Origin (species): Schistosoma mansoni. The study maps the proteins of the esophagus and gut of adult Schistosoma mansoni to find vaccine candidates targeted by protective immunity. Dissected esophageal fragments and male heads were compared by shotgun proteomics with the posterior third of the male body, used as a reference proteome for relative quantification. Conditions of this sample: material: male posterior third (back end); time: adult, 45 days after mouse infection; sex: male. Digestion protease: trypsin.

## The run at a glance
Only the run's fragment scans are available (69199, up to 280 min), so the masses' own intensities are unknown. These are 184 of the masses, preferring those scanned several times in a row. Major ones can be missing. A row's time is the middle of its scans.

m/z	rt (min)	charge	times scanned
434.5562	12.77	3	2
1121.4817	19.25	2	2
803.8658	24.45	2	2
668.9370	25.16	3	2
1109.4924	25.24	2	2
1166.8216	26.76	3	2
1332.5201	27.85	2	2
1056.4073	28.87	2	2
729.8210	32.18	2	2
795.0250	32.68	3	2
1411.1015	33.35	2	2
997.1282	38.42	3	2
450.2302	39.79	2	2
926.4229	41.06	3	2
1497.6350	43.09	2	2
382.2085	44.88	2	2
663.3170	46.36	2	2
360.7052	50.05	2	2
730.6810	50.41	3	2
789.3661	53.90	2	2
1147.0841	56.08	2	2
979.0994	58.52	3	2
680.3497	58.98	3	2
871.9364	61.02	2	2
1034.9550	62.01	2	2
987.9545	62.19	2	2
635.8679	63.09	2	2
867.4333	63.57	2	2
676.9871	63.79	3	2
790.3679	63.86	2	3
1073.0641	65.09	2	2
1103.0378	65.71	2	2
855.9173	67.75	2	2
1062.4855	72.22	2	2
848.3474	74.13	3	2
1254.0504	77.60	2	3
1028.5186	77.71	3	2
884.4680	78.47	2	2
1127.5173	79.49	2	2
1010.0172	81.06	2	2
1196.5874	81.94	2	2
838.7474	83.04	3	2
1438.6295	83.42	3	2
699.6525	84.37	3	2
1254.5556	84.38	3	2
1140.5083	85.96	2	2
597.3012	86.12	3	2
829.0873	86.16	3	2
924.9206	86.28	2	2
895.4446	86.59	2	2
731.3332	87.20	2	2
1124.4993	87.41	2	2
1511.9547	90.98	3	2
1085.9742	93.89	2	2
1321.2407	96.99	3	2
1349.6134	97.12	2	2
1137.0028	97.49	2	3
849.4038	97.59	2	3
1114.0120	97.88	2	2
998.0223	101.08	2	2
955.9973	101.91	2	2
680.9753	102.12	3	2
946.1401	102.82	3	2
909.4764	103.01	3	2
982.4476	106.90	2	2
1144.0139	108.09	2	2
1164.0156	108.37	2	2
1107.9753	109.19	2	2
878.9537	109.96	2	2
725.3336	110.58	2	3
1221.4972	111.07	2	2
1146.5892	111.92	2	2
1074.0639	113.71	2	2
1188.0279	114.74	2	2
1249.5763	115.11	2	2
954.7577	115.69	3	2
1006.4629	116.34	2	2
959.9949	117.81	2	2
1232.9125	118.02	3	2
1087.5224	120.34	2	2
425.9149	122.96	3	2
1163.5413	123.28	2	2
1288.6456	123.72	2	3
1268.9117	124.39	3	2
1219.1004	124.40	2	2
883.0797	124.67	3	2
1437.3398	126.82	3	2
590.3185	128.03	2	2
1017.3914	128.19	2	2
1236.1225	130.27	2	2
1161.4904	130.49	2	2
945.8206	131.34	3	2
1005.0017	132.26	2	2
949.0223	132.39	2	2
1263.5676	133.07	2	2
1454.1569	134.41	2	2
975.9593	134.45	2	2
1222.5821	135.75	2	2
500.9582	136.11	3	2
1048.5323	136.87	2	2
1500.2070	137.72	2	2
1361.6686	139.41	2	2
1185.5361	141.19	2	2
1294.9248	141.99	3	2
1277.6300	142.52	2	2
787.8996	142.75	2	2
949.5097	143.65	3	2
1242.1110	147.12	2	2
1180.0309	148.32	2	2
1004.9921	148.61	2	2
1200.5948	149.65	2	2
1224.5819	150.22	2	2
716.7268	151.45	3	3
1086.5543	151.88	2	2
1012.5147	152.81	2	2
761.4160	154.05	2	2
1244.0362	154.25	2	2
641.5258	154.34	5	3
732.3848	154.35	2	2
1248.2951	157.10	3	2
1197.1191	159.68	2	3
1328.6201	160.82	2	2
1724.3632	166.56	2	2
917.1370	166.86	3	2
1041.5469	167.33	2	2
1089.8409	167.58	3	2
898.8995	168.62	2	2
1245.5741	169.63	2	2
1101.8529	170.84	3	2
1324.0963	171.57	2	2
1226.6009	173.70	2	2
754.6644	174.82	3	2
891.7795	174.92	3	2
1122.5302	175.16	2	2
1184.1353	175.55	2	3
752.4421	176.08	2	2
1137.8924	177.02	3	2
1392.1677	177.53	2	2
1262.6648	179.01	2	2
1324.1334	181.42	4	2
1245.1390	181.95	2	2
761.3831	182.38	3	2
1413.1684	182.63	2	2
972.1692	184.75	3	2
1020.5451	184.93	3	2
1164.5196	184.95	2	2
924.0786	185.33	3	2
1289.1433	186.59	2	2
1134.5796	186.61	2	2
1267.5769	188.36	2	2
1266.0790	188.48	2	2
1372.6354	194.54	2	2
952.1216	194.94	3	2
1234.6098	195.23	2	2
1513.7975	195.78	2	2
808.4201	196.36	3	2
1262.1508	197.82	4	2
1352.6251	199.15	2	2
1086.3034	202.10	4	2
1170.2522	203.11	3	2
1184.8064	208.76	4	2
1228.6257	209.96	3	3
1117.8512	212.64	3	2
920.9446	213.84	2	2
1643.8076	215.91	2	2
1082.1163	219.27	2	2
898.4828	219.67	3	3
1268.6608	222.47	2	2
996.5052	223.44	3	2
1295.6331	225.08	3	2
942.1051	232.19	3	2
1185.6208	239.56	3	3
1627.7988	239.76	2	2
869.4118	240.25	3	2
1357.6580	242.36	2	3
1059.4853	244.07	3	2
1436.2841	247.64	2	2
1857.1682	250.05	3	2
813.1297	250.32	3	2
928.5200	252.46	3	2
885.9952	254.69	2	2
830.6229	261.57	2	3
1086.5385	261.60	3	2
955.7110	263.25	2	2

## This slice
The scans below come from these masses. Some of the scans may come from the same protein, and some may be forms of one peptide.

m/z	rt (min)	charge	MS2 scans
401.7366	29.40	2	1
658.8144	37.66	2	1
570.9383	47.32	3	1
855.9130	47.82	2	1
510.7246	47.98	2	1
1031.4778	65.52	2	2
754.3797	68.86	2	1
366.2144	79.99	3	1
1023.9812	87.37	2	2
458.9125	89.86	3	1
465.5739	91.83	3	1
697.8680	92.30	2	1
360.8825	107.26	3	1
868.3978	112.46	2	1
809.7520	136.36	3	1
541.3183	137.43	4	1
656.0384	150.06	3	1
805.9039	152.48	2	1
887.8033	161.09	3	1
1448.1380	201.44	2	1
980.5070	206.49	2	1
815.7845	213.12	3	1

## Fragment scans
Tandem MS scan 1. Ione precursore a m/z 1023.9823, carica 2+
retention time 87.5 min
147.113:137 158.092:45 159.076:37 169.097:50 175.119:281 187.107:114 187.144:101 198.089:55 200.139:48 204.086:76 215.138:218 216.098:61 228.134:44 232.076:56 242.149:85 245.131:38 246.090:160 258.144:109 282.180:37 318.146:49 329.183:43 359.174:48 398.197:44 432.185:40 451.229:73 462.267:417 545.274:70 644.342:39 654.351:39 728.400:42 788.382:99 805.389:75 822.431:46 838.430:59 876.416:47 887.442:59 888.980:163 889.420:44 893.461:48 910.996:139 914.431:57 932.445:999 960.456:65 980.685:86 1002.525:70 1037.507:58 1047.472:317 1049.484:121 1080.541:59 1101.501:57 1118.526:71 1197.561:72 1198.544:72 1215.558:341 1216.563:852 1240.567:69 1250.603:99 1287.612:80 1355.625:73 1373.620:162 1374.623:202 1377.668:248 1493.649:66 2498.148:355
Ions assigned: y9 (932.445) | y12 iso1 (1216.563) | y4 (462.267) | y12 (1215.558) | y10 (1047.472) | y1 (175.119) | y14 iso1 (1374.623) | y14 (1373.620) | MN internal (246.090) | b2 (187.107) | y7 (788.382) | LQ internal (242.149) | b14 (1355.625) | y12-18 (1197.561) | y12-17 (1198.544) | y11 (1118.526) | b5 (545.274) | b13-18 (1240.567) | QS internal (216.098) | y11-17 (1101.501) | y9-18 (914.431) | QS-18 internal (198.089) | b2-18 (169.097) | b3 (318.146) | MNL internal (359.174) | NL-28 internal (200.139) | y1-17 (158.092) | NL internal (228.134) | LQS internal (329.183) | b4 (432.185) | SA internal (159.076)
Putative peptide: SVMNLQSAPAN[+0.9840]GSPNDLSSR as its M+1 isotope (likely)
Protein: Putative glutaredoxin, grx (G4V9X6), if the peptide is right

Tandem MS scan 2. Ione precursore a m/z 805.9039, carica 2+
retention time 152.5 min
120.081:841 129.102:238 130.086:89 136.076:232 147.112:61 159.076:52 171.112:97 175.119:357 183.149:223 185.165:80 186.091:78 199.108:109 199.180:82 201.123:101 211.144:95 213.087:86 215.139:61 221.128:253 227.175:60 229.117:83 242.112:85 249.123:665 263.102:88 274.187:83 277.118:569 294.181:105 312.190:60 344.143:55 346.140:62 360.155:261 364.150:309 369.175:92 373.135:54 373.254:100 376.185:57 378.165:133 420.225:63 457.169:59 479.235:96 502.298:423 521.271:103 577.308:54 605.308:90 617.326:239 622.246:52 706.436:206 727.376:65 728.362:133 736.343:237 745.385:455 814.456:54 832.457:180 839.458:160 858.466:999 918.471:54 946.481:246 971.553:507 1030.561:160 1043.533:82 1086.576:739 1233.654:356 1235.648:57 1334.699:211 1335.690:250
Ions assigned: y7 (858.466) | immonium F (120.081) | y9 (1086.576) | a2 (249.123) | b2 (277.118) | y8 (971.553) | y6 (745.385) | y4 (502.298) | y1 (175.119) | y10 (1233.654) | TFD internal (364.150) | b3-18 (360.155) | y5 (617.326) | y11 (1334.699) | b3 (378.165) | y6-17 (728.362) | DI-28 internal (201.123) | y3 (373.254) | FD internal (263.102) | y2 (274.187) | DI internal (229.117) | IL-28 internal (199.180) | y6-18 (727.376) | TFD-18 internal (346.140) | IL internal (227.175) | FDI internal (376.185) | DEV internal (344.143) | QDE internal (373.135) | b5-18 (622.246)
Putative peptide: FETFDILQDEVVR (confident)
Protein: Putative glutaredoxin, grx (G4V9X6)

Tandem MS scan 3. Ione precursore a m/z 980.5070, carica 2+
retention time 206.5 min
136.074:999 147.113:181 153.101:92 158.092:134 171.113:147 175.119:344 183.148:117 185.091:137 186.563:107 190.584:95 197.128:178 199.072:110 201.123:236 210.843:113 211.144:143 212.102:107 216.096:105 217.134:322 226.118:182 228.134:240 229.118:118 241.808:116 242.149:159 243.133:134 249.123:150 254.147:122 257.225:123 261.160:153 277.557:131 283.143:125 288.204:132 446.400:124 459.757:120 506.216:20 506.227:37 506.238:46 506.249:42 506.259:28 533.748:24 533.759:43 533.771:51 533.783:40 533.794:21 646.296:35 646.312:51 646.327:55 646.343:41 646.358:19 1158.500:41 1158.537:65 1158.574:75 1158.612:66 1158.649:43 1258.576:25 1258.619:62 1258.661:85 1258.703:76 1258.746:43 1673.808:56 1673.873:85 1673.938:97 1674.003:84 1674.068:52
Ions assigned: -
Putative peptide: unassigned

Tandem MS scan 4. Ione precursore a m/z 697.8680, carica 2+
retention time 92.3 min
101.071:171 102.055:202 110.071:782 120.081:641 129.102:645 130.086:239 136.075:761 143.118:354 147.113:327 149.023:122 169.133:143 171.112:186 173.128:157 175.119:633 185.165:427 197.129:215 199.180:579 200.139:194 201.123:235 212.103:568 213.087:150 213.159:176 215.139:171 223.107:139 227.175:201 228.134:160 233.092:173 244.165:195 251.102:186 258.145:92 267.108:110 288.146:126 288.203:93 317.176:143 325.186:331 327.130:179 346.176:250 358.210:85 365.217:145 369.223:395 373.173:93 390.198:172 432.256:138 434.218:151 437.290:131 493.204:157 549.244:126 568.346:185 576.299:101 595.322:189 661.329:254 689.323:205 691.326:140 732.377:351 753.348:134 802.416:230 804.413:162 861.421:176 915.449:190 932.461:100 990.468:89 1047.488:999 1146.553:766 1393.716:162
Ions assigned: immonium Y (136.075) | y1-18 (129.102) | y1 (147.113) | b3-18 (346.176) | y1-17 (130.086) | immonium E (102.055) | y8-17 (915.449) | b2 (251.102) | b2-18 (233.092) | y3 (390.198) | immonium Q (101.071) | y7 (804.413) | y6 (691.326) | a2 (223.107) | y5 (576.299) | y8 (932.461) | y3-17 (373.173) | y2-18 (258.145)
Putative peptide: YSLVQLDSVNEK (probable)
Protein: GT23 domain-containing protein (A0A5K4F514)

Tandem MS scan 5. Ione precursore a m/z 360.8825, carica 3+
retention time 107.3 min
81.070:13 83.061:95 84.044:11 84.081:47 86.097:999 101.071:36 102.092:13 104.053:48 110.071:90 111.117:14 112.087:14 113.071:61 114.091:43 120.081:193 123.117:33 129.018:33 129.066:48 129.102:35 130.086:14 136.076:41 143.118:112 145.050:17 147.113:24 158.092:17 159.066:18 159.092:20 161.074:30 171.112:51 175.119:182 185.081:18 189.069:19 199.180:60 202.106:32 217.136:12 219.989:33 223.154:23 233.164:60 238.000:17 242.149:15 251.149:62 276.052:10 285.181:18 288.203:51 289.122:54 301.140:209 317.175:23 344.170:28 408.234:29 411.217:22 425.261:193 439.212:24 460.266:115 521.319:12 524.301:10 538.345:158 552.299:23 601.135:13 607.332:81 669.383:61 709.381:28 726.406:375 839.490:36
Ions assigned: immonium L/I (86.097) | y6 (726.406) | y3 (425.261) | y1 (175.119) | y4 (538.345) | GL-28 internal (143.118) | immonium H (110.071) | LH internal (251.149) | y5 (669.383) | y2 (288.203) | GL internal (171.112) | immonium M (104.053) | b2 (129.066) | y7 (839.490) | a2 (101.071) | GM-28 internal (161.074) | y3-17 (408.234) | y6-17 (709.381) | GMLH internal (439.212) | LH-28 internal (223.154) | GM internal (189.069) | y1-17 (158.092) | b3 (242.149) | immonium R-17 (112.087) | y4-17 (521.319)
Putative peptide: AGLIGMLHLR (confident)
Protein: Aromatic-L-amino-acid decarboxylase (A0A3Q0KST2)

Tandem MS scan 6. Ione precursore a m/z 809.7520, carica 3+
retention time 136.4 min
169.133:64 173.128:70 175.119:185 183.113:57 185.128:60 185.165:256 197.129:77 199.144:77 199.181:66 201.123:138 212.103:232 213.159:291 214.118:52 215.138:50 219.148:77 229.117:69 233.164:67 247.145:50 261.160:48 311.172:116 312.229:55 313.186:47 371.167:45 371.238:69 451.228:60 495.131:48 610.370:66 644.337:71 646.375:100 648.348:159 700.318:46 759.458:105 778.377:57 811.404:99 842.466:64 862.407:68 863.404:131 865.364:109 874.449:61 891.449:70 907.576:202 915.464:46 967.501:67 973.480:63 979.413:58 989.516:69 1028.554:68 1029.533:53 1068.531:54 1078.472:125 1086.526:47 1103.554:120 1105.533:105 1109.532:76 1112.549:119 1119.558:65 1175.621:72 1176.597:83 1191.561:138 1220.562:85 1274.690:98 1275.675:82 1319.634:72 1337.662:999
Ions assigned: y11 (1337.662) | b2 (213.159) | a2 (185.165) | y9 (1112.549) | PNV internal (311.172) | y5 (610.370) | b3 (312.229)
Putative peptide: LVVFFSSPNVPQC[+57.0215]DQVHNVLK (probable)
Protein: Putative glutaredoxin, grx (G4V9X6)

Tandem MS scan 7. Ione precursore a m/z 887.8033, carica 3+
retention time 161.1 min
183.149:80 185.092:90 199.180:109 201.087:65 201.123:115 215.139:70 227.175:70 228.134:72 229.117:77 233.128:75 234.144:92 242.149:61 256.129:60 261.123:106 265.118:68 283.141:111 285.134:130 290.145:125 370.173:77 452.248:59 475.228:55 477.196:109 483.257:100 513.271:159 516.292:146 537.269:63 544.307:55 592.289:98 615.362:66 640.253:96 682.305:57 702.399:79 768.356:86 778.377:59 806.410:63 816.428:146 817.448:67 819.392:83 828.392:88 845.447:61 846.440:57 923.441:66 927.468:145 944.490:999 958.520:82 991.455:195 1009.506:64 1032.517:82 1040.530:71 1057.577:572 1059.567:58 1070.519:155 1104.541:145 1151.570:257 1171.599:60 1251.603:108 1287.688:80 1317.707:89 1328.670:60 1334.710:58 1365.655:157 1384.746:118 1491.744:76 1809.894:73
Ions assigned: y9 (944.490) | y10 (1057.577) | y4 (516.292) | y7 (816.428) | y9-17 (927.468) | PAN internal (283.141) | PYTD internal (477.196) | II-28 internal (199.180) | PY internal (261.123) | b5 (483.257) | b2 (185.092) | y24(2+) (1287.688) | y6 (702.399) | b4 (370.173) | b14 (1491.744) | PY-28 internal (233.128) | y16 (1809.894) | a3 (228.134) | y10-17 (1040.530) | II internal (227.175) | YT internal (265.118) | y5 (615.362) | b6-17 (537.269) | LAG internal (242.149) | b13 (1328.670) | b3 (256.129)
Putative peptide: SPANLAGLKPYTDYIIGANSVLNNR (confident)
Protein: Putative golgi reassembly stacking protein 2 (Grasp2) (A0A3Q0KSK0)

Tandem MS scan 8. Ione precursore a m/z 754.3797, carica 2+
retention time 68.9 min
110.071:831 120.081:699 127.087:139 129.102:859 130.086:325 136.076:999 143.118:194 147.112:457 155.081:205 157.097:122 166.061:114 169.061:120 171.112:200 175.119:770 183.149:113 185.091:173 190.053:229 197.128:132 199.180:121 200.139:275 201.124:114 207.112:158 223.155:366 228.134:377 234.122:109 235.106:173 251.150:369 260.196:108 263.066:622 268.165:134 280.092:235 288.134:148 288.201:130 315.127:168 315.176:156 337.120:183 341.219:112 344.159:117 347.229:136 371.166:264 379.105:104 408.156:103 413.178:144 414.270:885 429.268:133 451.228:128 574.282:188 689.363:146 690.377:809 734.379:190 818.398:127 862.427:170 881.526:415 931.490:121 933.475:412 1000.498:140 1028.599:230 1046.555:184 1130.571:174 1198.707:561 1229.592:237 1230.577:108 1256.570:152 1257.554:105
Ions assigned: y1 (175.119) | immonium F (120.081) | y9 (933.475) | y7 (734.379) | y10 (1046.555) | y8 (862.427) | b3 (315.127) | b2-17 (169.061)
Putative peptide: ANEFIAQSGLSNTR (probable)
Protein: Vigilin (A0A5K4FAU6)

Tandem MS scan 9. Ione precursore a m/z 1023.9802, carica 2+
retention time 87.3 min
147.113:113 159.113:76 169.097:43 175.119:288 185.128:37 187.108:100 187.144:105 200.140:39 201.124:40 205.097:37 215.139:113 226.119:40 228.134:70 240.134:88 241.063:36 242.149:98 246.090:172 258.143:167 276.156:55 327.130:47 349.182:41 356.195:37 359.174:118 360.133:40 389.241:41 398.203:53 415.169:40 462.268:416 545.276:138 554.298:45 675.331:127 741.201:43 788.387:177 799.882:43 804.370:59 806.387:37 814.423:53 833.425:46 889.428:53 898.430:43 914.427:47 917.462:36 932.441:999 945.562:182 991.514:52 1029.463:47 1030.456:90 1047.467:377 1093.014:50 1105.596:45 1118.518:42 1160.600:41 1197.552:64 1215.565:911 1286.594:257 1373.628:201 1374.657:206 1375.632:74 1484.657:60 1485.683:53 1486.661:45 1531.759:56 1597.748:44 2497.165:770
Ions assigned: y9 (932.441) | y12 (1215.565) | y4 (462.268) | y10 (1047.467) | y1 (175.119) | y13 (1286.594) | y14 (1373.628) | y7 (788.387) | MN internal (246.090) | b5 (545.276) | MNL internal (359.174) | b2 (187.108) | LQ internal (242.149) | APA internal (240.134) | a2 (159.113) | NL internal (228.134) | y12-18 (1197.552) | y15-17 (1484.657) | y10-18 (1029.463) | PND internal (327.130) | y9-18 (914.427) | y16-17 (1597.748) | b2-18 (169.097) | y11 (1118.518) | y3 (349.182) | LS internal (201.124) | b4-17 (415.169) | NL-28 internal (200.140) | NLQ internal (356.195)
Putative peptide: SVMNLQSAPAN[+0.9840]GSPNDLSSR as its M+1 isotope (likely)
Protein: Putative glutaredoxin, grx (G4V9X6), if the peptide is right

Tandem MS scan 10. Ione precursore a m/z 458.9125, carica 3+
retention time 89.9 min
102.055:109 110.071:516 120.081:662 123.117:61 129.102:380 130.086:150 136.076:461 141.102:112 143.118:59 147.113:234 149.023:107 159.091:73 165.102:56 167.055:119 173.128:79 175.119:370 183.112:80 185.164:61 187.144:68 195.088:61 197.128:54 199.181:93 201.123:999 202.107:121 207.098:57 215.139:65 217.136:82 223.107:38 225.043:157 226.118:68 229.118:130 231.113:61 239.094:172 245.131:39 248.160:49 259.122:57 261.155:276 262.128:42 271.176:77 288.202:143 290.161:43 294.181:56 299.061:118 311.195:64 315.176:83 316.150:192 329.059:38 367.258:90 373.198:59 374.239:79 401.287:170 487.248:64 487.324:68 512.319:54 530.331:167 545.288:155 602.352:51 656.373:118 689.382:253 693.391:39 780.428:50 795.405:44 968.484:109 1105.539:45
Ions assigned: immonium H (110.071) | immonium Y (136.076) | a2 (129.102) | y1 (175.119) | y3 (401.287) | y4 (530.331) | y2 (288.202) | immonium E (102.055) | y8 (968.484) | y2-17 (271.176) | y4-18 (512.319) | y6 (780.428) | y9 (1105.539) | y5 (693.391)
Putative peptide: VGIHGMSYEILR (confident)
Protein: GT23 domain-containing protein (A0A5K4F514)

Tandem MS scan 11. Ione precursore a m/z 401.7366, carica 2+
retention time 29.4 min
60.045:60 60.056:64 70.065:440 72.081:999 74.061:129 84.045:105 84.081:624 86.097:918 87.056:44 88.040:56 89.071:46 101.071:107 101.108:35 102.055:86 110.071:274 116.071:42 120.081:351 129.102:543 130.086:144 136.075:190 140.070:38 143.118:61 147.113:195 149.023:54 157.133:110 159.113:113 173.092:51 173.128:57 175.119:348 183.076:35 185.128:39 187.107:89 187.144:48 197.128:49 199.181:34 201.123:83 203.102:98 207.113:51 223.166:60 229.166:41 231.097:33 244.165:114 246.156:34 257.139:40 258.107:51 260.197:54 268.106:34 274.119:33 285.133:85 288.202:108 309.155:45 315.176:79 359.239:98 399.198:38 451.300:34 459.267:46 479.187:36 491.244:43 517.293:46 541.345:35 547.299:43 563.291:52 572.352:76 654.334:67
Ions assigned: immonium V (72.081) | immonium L/I (86.097) | immonium K-17 (84.081) | y1-18 (129.102) | y1 (147.113) | y1-17 (130.086) | a2 (159.113) | immonium Q (101.071) | immonium E-18 (84.045) | b2 (187.107) | immonium E (102.055) | immonium S (60.045) | y2 (260.197) | y4 (517.293) | immonium K (101.108)
Putative peptide: VSVEQLK (unlikely)
Protein: GT23 domain-containing protein (A0A5K4F514), if the peptide is right

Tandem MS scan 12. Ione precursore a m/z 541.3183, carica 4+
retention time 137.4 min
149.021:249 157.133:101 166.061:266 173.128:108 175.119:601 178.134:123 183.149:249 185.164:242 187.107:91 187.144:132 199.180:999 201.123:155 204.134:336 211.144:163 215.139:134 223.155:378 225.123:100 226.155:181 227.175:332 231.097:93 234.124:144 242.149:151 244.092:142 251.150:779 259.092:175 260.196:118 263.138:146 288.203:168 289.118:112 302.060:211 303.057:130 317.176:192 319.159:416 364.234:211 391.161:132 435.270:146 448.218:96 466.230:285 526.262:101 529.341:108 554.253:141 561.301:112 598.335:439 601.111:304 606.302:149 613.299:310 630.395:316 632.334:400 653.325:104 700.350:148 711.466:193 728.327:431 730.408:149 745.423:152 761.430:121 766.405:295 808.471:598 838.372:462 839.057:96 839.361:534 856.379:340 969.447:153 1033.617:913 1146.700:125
Ions assigned: y8 (1033.617) | b2 (251.150) | y1 (175.119) | y6 (808.471) | y4 (598.335) | a2 (223.155) | b7 (766.405) | b3 (364.234) | y2 (288.203) | y3 (435.270) | y9 (1146.700)
Putative peptide: IHLVSSELHLPKPLYFIR (confident)
Protein: Aromatic-L-amino-acid decarboxylase (A0A3Q0KST2)

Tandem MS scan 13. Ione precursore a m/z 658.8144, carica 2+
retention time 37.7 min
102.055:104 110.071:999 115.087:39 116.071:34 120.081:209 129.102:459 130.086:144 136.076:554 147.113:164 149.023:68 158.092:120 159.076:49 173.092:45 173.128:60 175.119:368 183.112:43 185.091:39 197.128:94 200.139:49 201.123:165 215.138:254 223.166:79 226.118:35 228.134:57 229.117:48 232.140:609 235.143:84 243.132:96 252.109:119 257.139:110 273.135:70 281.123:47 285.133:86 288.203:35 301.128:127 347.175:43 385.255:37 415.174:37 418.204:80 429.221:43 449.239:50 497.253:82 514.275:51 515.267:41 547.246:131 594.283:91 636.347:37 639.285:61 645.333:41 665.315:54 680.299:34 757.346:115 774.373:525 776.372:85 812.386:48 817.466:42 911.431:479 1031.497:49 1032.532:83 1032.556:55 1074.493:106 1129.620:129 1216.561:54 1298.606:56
Ions assigned: immonium H (110.071) | y2 (232.140) | immonium Y (136.076) | y7 (774.373) | y8 (911.431) | y1 (175.119) | a2 (215.138) | y5 (547.246) | YH internal (301.128) | y1-17 (158.092) | HN internal (252.109) | y7-17 (757.346) | y9 (1074.493) | a1 (102.055) | b2 (243.132) | y4 (418.204) | YH-28 internal (273.135) | b5-18 (639.285) | NI internal (228.134) | NI-28 internal (200.139) | YHN internal (415.174)
Putative peptide: ELYHNIEADGR (confident)
Protein: Aromatic-L-amino-acid decarboxylase (A0A3Q0KST2)

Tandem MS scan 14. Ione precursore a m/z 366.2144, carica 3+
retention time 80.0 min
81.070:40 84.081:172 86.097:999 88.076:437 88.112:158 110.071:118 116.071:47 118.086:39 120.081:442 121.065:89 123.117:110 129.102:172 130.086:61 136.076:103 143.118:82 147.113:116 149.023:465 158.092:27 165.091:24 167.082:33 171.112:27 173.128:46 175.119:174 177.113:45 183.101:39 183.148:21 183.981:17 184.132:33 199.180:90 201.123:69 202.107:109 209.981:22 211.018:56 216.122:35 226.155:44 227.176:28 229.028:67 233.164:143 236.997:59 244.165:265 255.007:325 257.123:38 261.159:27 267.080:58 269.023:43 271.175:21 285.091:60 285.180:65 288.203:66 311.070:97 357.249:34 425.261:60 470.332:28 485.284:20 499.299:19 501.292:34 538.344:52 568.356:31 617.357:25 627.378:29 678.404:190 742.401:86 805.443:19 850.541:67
Compared with scan 5, the neutral mass is about 16.00 Da heavier. Recurring here: that scan's y1, y2, y3 and y4. Shifted by that mass: scan 5's y6 to 742.401.
Ions assigned: immonium L/I (86.097) | y6-64 (678.404) | y1 (175.119) | immonium H (110.071) | y6 (742.401) | y2 (288.203) | y3 (425.261) | y4 (538.344) | y1-17 (158.092) | y2-17 (271.175)
Putative peptide: AGLIGM[+15.9949]LHLR (confident)
Protein: Aromatic-L-amino-acid decarboxylase (A0A3Q0KST2)

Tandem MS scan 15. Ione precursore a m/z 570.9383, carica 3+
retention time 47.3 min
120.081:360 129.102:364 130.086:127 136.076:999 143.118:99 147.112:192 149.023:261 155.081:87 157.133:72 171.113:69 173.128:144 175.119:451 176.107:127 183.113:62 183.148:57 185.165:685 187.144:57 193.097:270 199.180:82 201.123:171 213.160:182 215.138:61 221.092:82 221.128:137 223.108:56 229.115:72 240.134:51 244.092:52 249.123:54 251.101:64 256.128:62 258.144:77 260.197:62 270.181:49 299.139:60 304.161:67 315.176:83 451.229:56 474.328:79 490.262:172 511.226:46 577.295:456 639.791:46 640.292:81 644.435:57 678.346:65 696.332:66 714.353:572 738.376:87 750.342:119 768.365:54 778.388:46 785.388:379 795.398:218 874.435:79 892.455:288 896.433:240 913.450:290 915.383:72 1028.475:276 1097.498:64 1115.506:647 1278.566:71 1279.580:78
Ions assigned: immonium Y (136.076) | a2 (185.165) | y10 (1115.506) | y6 (714.353) | y5 (577.295) | y1 (175.119) | y7 (785.388) | y8 (913.450) | y9 (1028.475) | GY-28 internal (193.097) | b2 (213.160) | y4 (490.262) | GY internal (221.092) | y11 iso1 (1279.580) | y11 (1278.566) | y2 (304.161) | YS internal (251.101) | y10-18 (1097.498) | YS-28 internal (223.108) | y7-17 (768.365) | DQ internal (244.092) | b3 (270.181) | y11(2+) (639.791)
Putative peptide: LVGYYSDQAHSSVER (confident)
Protein: Aromatic-L-amino-acid decarboxylase (A0A3Q0KST2)

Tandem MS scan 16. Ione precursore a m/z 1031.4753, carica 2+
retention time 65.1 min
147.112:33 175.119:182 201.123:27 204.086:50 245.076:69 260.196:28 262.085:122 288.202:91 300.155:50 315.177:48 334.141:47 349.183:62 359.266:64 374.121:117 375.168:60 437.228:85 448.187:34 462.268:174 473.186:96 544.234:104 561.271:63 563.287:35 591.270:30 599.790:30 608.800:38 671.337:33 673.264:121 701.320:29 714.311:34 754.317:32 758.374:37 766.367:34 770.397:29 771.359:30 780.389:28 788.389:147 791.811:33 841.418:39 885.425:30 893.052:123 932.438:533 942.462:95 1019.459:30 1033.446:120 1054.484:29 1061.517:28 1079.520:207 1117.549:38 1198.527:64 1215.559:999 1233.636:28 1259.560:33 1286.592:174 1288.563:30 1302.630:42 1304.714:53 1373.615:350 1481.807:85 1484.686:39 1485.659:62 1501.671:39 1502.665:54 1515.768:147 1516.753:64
Ions assigned: y12 (1215.559) | y9 (932.438) | y14 (1373.615) | y1 (175.119) | y4 (462.268) | y13 (1286.592) | y7 (788.389) | M[+15.9949]N internal (262.085) | b5-17 (544.234) | y12-17 (1198.527) | b5 (561.271) | y3 (349.183) | b15 (1485.659) | M[+15.9949]NL internal (375.168) | y15 iso1 (1502.665) | b3 (334.141) | y15-17 (1484.686) | y15 (1501.671) | b4 (448.187) | y7-17 (771.359) | LS internal (201.123)
Putative peptide: SVM[+15.9949]NLQSAPAN[+0.9840]GSPNDLSSR (confident)
Protein: Putative glutaredoxin, grx (G4V9X6)

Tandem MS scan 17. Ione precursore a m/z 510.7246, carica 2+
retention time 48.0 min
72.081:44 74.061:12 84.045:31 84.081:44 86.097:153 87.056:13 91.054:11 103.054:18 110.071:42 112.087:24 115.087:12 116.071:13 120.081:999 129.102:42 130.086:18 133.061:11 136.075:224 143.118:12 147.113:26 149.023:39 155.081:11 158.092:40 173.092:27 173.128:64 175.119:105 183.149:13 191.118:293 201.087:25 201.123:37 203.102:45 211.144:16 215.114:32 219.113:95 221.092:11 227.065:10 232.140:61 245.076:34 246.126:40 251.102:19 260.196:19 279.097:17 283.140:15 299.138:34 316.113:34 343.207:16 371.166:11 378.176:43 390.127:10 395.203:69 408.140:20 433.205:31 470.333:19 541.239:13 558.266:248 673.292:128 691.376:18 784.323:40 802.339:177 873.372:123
Ions assigned: immonium F (120.081) | a2 (191.118) | y4 (558.266) | immonium Y (136.075) | y6 (802.339) | y5 (673.292) | y7 (873.372) | y1 (175.119) | b2 (219.113) | y3 (395.203) | y2 (232.140) | y3-17 (378.176) | y6-18 (784.323) | y1-17 (158.092) | ED internal (245.076) | AED internal (316.113) | y2-17 (215.114) | immonium E-18 (84.045) | AE-28 internal (173.092) | AE internal (201.087) | immonium R-17 (112.087) | EDY internal (408.140) | DY-28 internal (251.102) | DY internal (279.097) | y4-17 (541.239) | YG internal (221.092) | EDY-18 internal (390.127) | ED-18 internal (227.065)
Putative peptide: FAEDYYGR (confident)
Protein: Venom protein (G4VTQ2)

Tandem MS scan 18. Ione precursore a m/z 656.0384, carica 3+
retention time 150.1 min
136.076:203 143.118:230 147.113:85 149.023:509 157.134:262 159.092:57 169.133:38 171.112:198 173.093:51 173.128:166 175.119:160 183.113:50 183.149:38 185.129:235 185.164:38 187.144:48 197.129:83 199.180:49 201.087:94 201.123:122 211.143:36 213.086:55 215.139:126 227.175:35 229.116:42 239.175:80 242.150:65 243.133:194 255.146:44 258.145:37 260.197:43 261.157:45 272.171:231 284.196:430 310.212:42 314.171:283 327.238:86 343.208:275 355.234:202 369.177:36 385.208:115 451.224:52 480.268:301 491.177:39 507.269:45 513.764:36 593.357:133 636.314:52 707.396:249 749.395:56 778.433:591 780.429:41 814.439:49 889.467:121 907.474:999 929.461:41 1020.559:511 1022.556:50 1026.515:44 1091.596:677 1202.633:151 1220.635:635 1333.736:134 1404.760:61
Ions assigned: -
Putative peptide: unidentified

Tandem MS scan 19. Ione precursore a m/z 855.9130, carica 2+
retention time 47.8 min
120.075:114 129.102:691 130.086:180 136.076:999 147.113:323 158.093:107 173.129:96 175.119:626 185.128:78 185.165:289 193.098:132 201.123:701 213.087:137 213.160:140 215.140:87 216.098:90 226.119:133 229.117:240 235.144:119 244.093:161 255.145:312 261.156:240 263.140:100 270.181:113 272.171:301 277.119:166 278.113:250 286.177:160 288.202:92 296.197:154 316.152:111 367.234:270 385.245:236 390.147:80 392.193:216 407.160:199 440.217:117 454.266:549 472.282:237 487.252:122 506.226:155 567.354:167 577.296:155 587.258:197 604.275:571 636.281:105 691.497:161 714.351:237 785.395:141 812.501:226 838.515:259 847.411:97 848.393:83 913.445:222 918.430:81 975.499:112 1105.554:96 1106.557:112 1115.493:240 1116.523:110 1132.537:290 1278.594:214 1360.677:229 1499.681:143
Same neutral mass as scan 15, at another charge and at about the same time. Shared peaks include scan 15's b3, y1, y5, y6, y7, y8, y10 and y11.
Ions assigned: immonium Y (136.076) | y1 (175.119) | a2 (185.165) | y10 (1115.493) | y6 (714.351) | y8 (913.445) | y11 (1278.594) | y9-17(2+) (506.226) | y5 (577.296) | y7 (785.395) | b2 (213.160) | b3 (270.181) | SVE internal (316.152) | b10-18 (1116.523) | y1-17 (158.093) | precursor-17(2+) (847.411)
Putative peptide: LVGYYSDQAHSSVER (probable)
Protein: Aromatic-L-amino-acid decarboxylase (A0A3Q0KST2)

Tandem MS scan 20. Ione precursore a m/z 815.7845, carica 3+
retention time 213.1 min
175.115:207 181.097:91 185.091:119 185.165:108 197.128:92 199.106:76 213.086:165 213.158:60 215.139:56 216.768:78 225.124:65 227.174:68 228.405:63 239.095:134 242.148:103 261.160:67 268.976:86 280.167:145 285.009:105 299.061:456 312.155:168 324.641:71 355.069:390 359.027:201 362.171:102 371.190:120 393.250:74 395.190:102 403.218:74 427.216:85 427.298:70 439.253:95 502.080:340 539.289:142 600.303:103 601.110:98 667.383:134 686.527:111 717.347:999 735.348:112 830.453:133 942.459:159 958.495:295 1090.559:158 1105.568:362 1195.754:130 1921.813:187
Ions assigned: y6 (717.347) | y9 (1105.568) | y8 (958.495) | y7 (830.453) | b3 (371.190) | b2 (242.148) | b2-17 (225.124)
Putative peptide: QLEIISVPTVLFFQLGEEINR (probable)
Protein: Putative glutaredoxin, grx (G4V9X6)

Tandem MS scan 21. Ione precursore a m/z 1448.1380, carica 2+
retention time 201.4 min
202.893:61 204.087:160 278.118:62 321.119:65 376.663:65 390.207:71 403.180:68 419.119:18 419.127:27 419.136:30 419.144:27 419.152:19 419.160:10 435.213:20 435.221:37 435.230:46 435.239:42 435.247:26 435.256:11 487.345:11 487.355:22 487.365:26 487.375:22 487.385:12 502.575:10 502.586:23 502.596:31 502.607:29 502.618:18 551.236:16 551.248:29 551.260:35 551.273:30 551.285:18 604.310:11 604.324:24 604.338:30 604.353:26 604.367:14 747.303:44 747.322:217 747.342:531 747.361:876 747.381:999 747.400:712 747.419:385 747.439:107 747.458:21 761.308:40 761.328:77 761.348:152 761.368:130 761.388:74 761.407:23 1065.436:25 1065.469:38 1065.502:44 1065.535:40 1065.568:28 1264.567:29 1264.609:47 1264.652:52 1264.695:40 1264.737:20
Ions assigned: -
Putative peptide: unassigned

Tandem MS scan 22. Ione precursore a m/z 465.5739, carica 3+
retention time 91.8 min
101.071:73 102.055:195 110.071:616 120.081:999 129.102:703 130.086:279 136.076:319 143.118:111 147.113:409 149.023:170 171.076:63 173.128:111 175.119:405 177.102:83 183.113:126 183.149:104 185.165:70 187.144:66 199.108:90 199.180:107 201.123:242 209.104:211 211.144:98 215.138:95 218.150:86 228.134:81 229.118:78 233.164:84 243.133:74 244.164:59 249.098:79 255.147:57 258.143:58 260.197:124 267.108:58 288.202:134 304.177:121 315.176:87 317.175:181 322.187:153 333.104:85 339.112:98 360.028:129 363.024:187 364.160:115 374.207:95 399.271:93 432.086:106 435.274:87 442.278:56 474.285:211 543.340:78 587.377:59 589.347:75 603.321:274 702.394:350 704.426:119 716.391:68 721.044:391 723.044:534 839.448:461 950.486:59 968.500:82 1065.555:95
Ions assigned: immonium H (110.071) | y6 (839.448) | y1 (175.119) | y5 (702.394) | y4 (603.321) | y3 (474.285) | a1 (102.055) | y2 (288.202) | PEH internal (364.160) | y8 (1065.555) | y7 (968.500) | y7-18 (950.486)
Putative peptide: ESLPEHVEWLR (confident)
Protein: Adenylyl cyclase-associated protein (A0A3Q0KRF1)

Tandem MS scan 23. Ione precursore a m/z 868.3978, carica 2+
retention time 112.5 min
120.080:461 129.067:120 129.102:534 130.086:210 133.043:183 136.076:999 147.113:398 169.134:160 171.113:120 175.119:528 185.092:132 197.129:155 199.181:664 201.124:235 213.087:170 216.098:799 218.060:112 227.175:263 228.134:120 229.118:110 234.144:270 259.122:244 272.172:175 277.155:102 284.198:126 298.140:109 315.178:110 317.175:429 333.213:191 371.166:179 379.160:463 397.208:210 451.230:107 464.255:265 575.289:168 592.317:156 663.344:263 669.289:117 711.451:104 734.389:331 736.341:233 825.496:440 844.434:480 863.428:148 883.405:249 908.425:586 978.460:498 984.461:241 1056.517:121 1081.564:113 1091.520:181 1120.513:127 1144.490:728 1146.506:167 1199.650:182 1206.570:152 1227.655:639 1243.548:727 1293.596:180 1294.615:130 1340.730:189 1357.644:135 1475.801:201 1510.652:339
Ions assigned: immonium Y (136.076) | b2 (216.098) | y9 (1144.490) | y10 (1243.548) | y1 (175.119) | b3 (379.160) | immonium F (120.080) | y7 (883.405) | y8 (984.461) | y6 (736.341) | immonium C(cam) (133.043)
Putative peptide: TNYLVC[+57.0215]TFSSQVC[+57.0215]R as its M+1 isotope (confident)
Protein: GT23 domain-containing protein (A0A5K4F514)

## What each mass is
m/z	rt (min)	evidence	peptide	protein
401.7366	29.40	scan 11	VSVEQLK (only a guess)	GT23 domain-containing protein (A0A5K4F514), if the peptide is right
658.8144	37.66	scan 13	ELYHNIEADGR	Aromatic-L-amino-acid decarboxylase (A0A3Q0KST2)
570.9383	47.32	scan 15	LVGYYSDQAHSSVER	Aromatic-L-amino-acid decarboxylase (A0A3Q0KST2)
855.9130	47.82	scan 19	LVGYYSDQAHSSVER	Aromatic-L-amino-acid decarboxylase (A0A3Q0KST2)
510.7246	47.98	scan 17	FAEDYYGR	Venom protein (G4VTQ2)
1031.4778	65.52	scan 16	SVM[+15.9949]NLQSAPAN[+0.9840]GSPNDLSSR	Putative glutaredoxin, grx (G4V9X6)
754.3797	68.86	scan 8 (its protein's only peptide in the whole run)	ANEFIAQSGLSNTR	Vigilin (A0A5K4FAU6) (rests on one peptide)
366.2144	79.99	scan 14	AGLIGM[+15.9949]LHLR	Aromatic-L-amino-acid decarboxylase (A0A3Q0KST2)
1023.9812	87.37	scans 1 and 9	SVMNLQSAPAN[+0.9840]GSPNDLSSR as its M+1 isotope (uncertain)	Putative glutaredoxin, grx (G4V9X6), if the peptide is right
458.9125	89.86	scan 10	VGIHGMSYEILR	GT23 domain-containing protein (A0A5K4F514)
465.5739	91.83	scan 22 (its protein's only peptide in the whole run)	ESLPEHVEWLR	Adenylyl cyclase-associated protein (A0A3Q0KRF1) (rests on one peptide)
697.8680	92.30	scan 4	YSLVQLDSVNEK	GT23 domain-containing protein (A0A5K4F514)
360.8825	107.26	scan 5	AGLIGMLHLR	Aromatic-L-amino-acid decarboxylase (A0A3Q0KST2)
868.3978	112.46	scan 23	TNYLVC[+57.0215]TFSSQVC[+57.0215]R as its M+1 isotope	GT23 domain-containing protein (A0A5K4F514)
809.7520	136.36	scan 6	LVVFFSSPNVPQC[+57.0215]DQVHNVLK	Putative glutaredoxin, grx (G4V9X6)
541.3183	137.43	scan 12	IHLVSSELHLPKPLYFIR	Aromatic-L-amino-acid decarboxylase (A0A3Q0KST2)
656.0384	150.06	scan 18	not assigned	-
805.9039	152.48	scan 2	FETFDILQDEVVR	Putative glutaredoxin, grx (G4V9X6)
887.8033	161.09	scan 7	SPANLAGLKPYTDYIIGANSVLNNR	Putative golgi reassembly stacking protein 2 (Grasp2) (A0A3Q0KSK0)
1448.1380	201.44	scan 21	not assigned	-
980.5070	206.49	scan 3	not assigned	-
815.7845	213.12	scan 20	QLEIISVPTVLFFQLGEEINR	Putative glutaredoxin, grx (G4V9X6)

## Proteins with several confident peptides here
- Scans 2, 6, 16 and 20: 4 peptides of Putative glutaredoxin, grx (G4V9X6). These scans cover residues 22-42, 69-89, 101-120 and 160-172 of its 216 residues. Scans 1 and 9 may belong here too.
- Scans 4, 10 and 23: 3 peptides of GT23 domain-containing protein (A0A5K4F514). These scans cover residues 89-100, 112-123 and 479-492 of its 599 residues. Scan 11 may belong here too.
- Scans 5, 12, 13, 14, 15 and 19: 4 peptides of Aromatic-L-amino-acid decarboxylase (A0A3Q0KST2). These scans cover residues 209-233 and 446-474 of its 529 residues.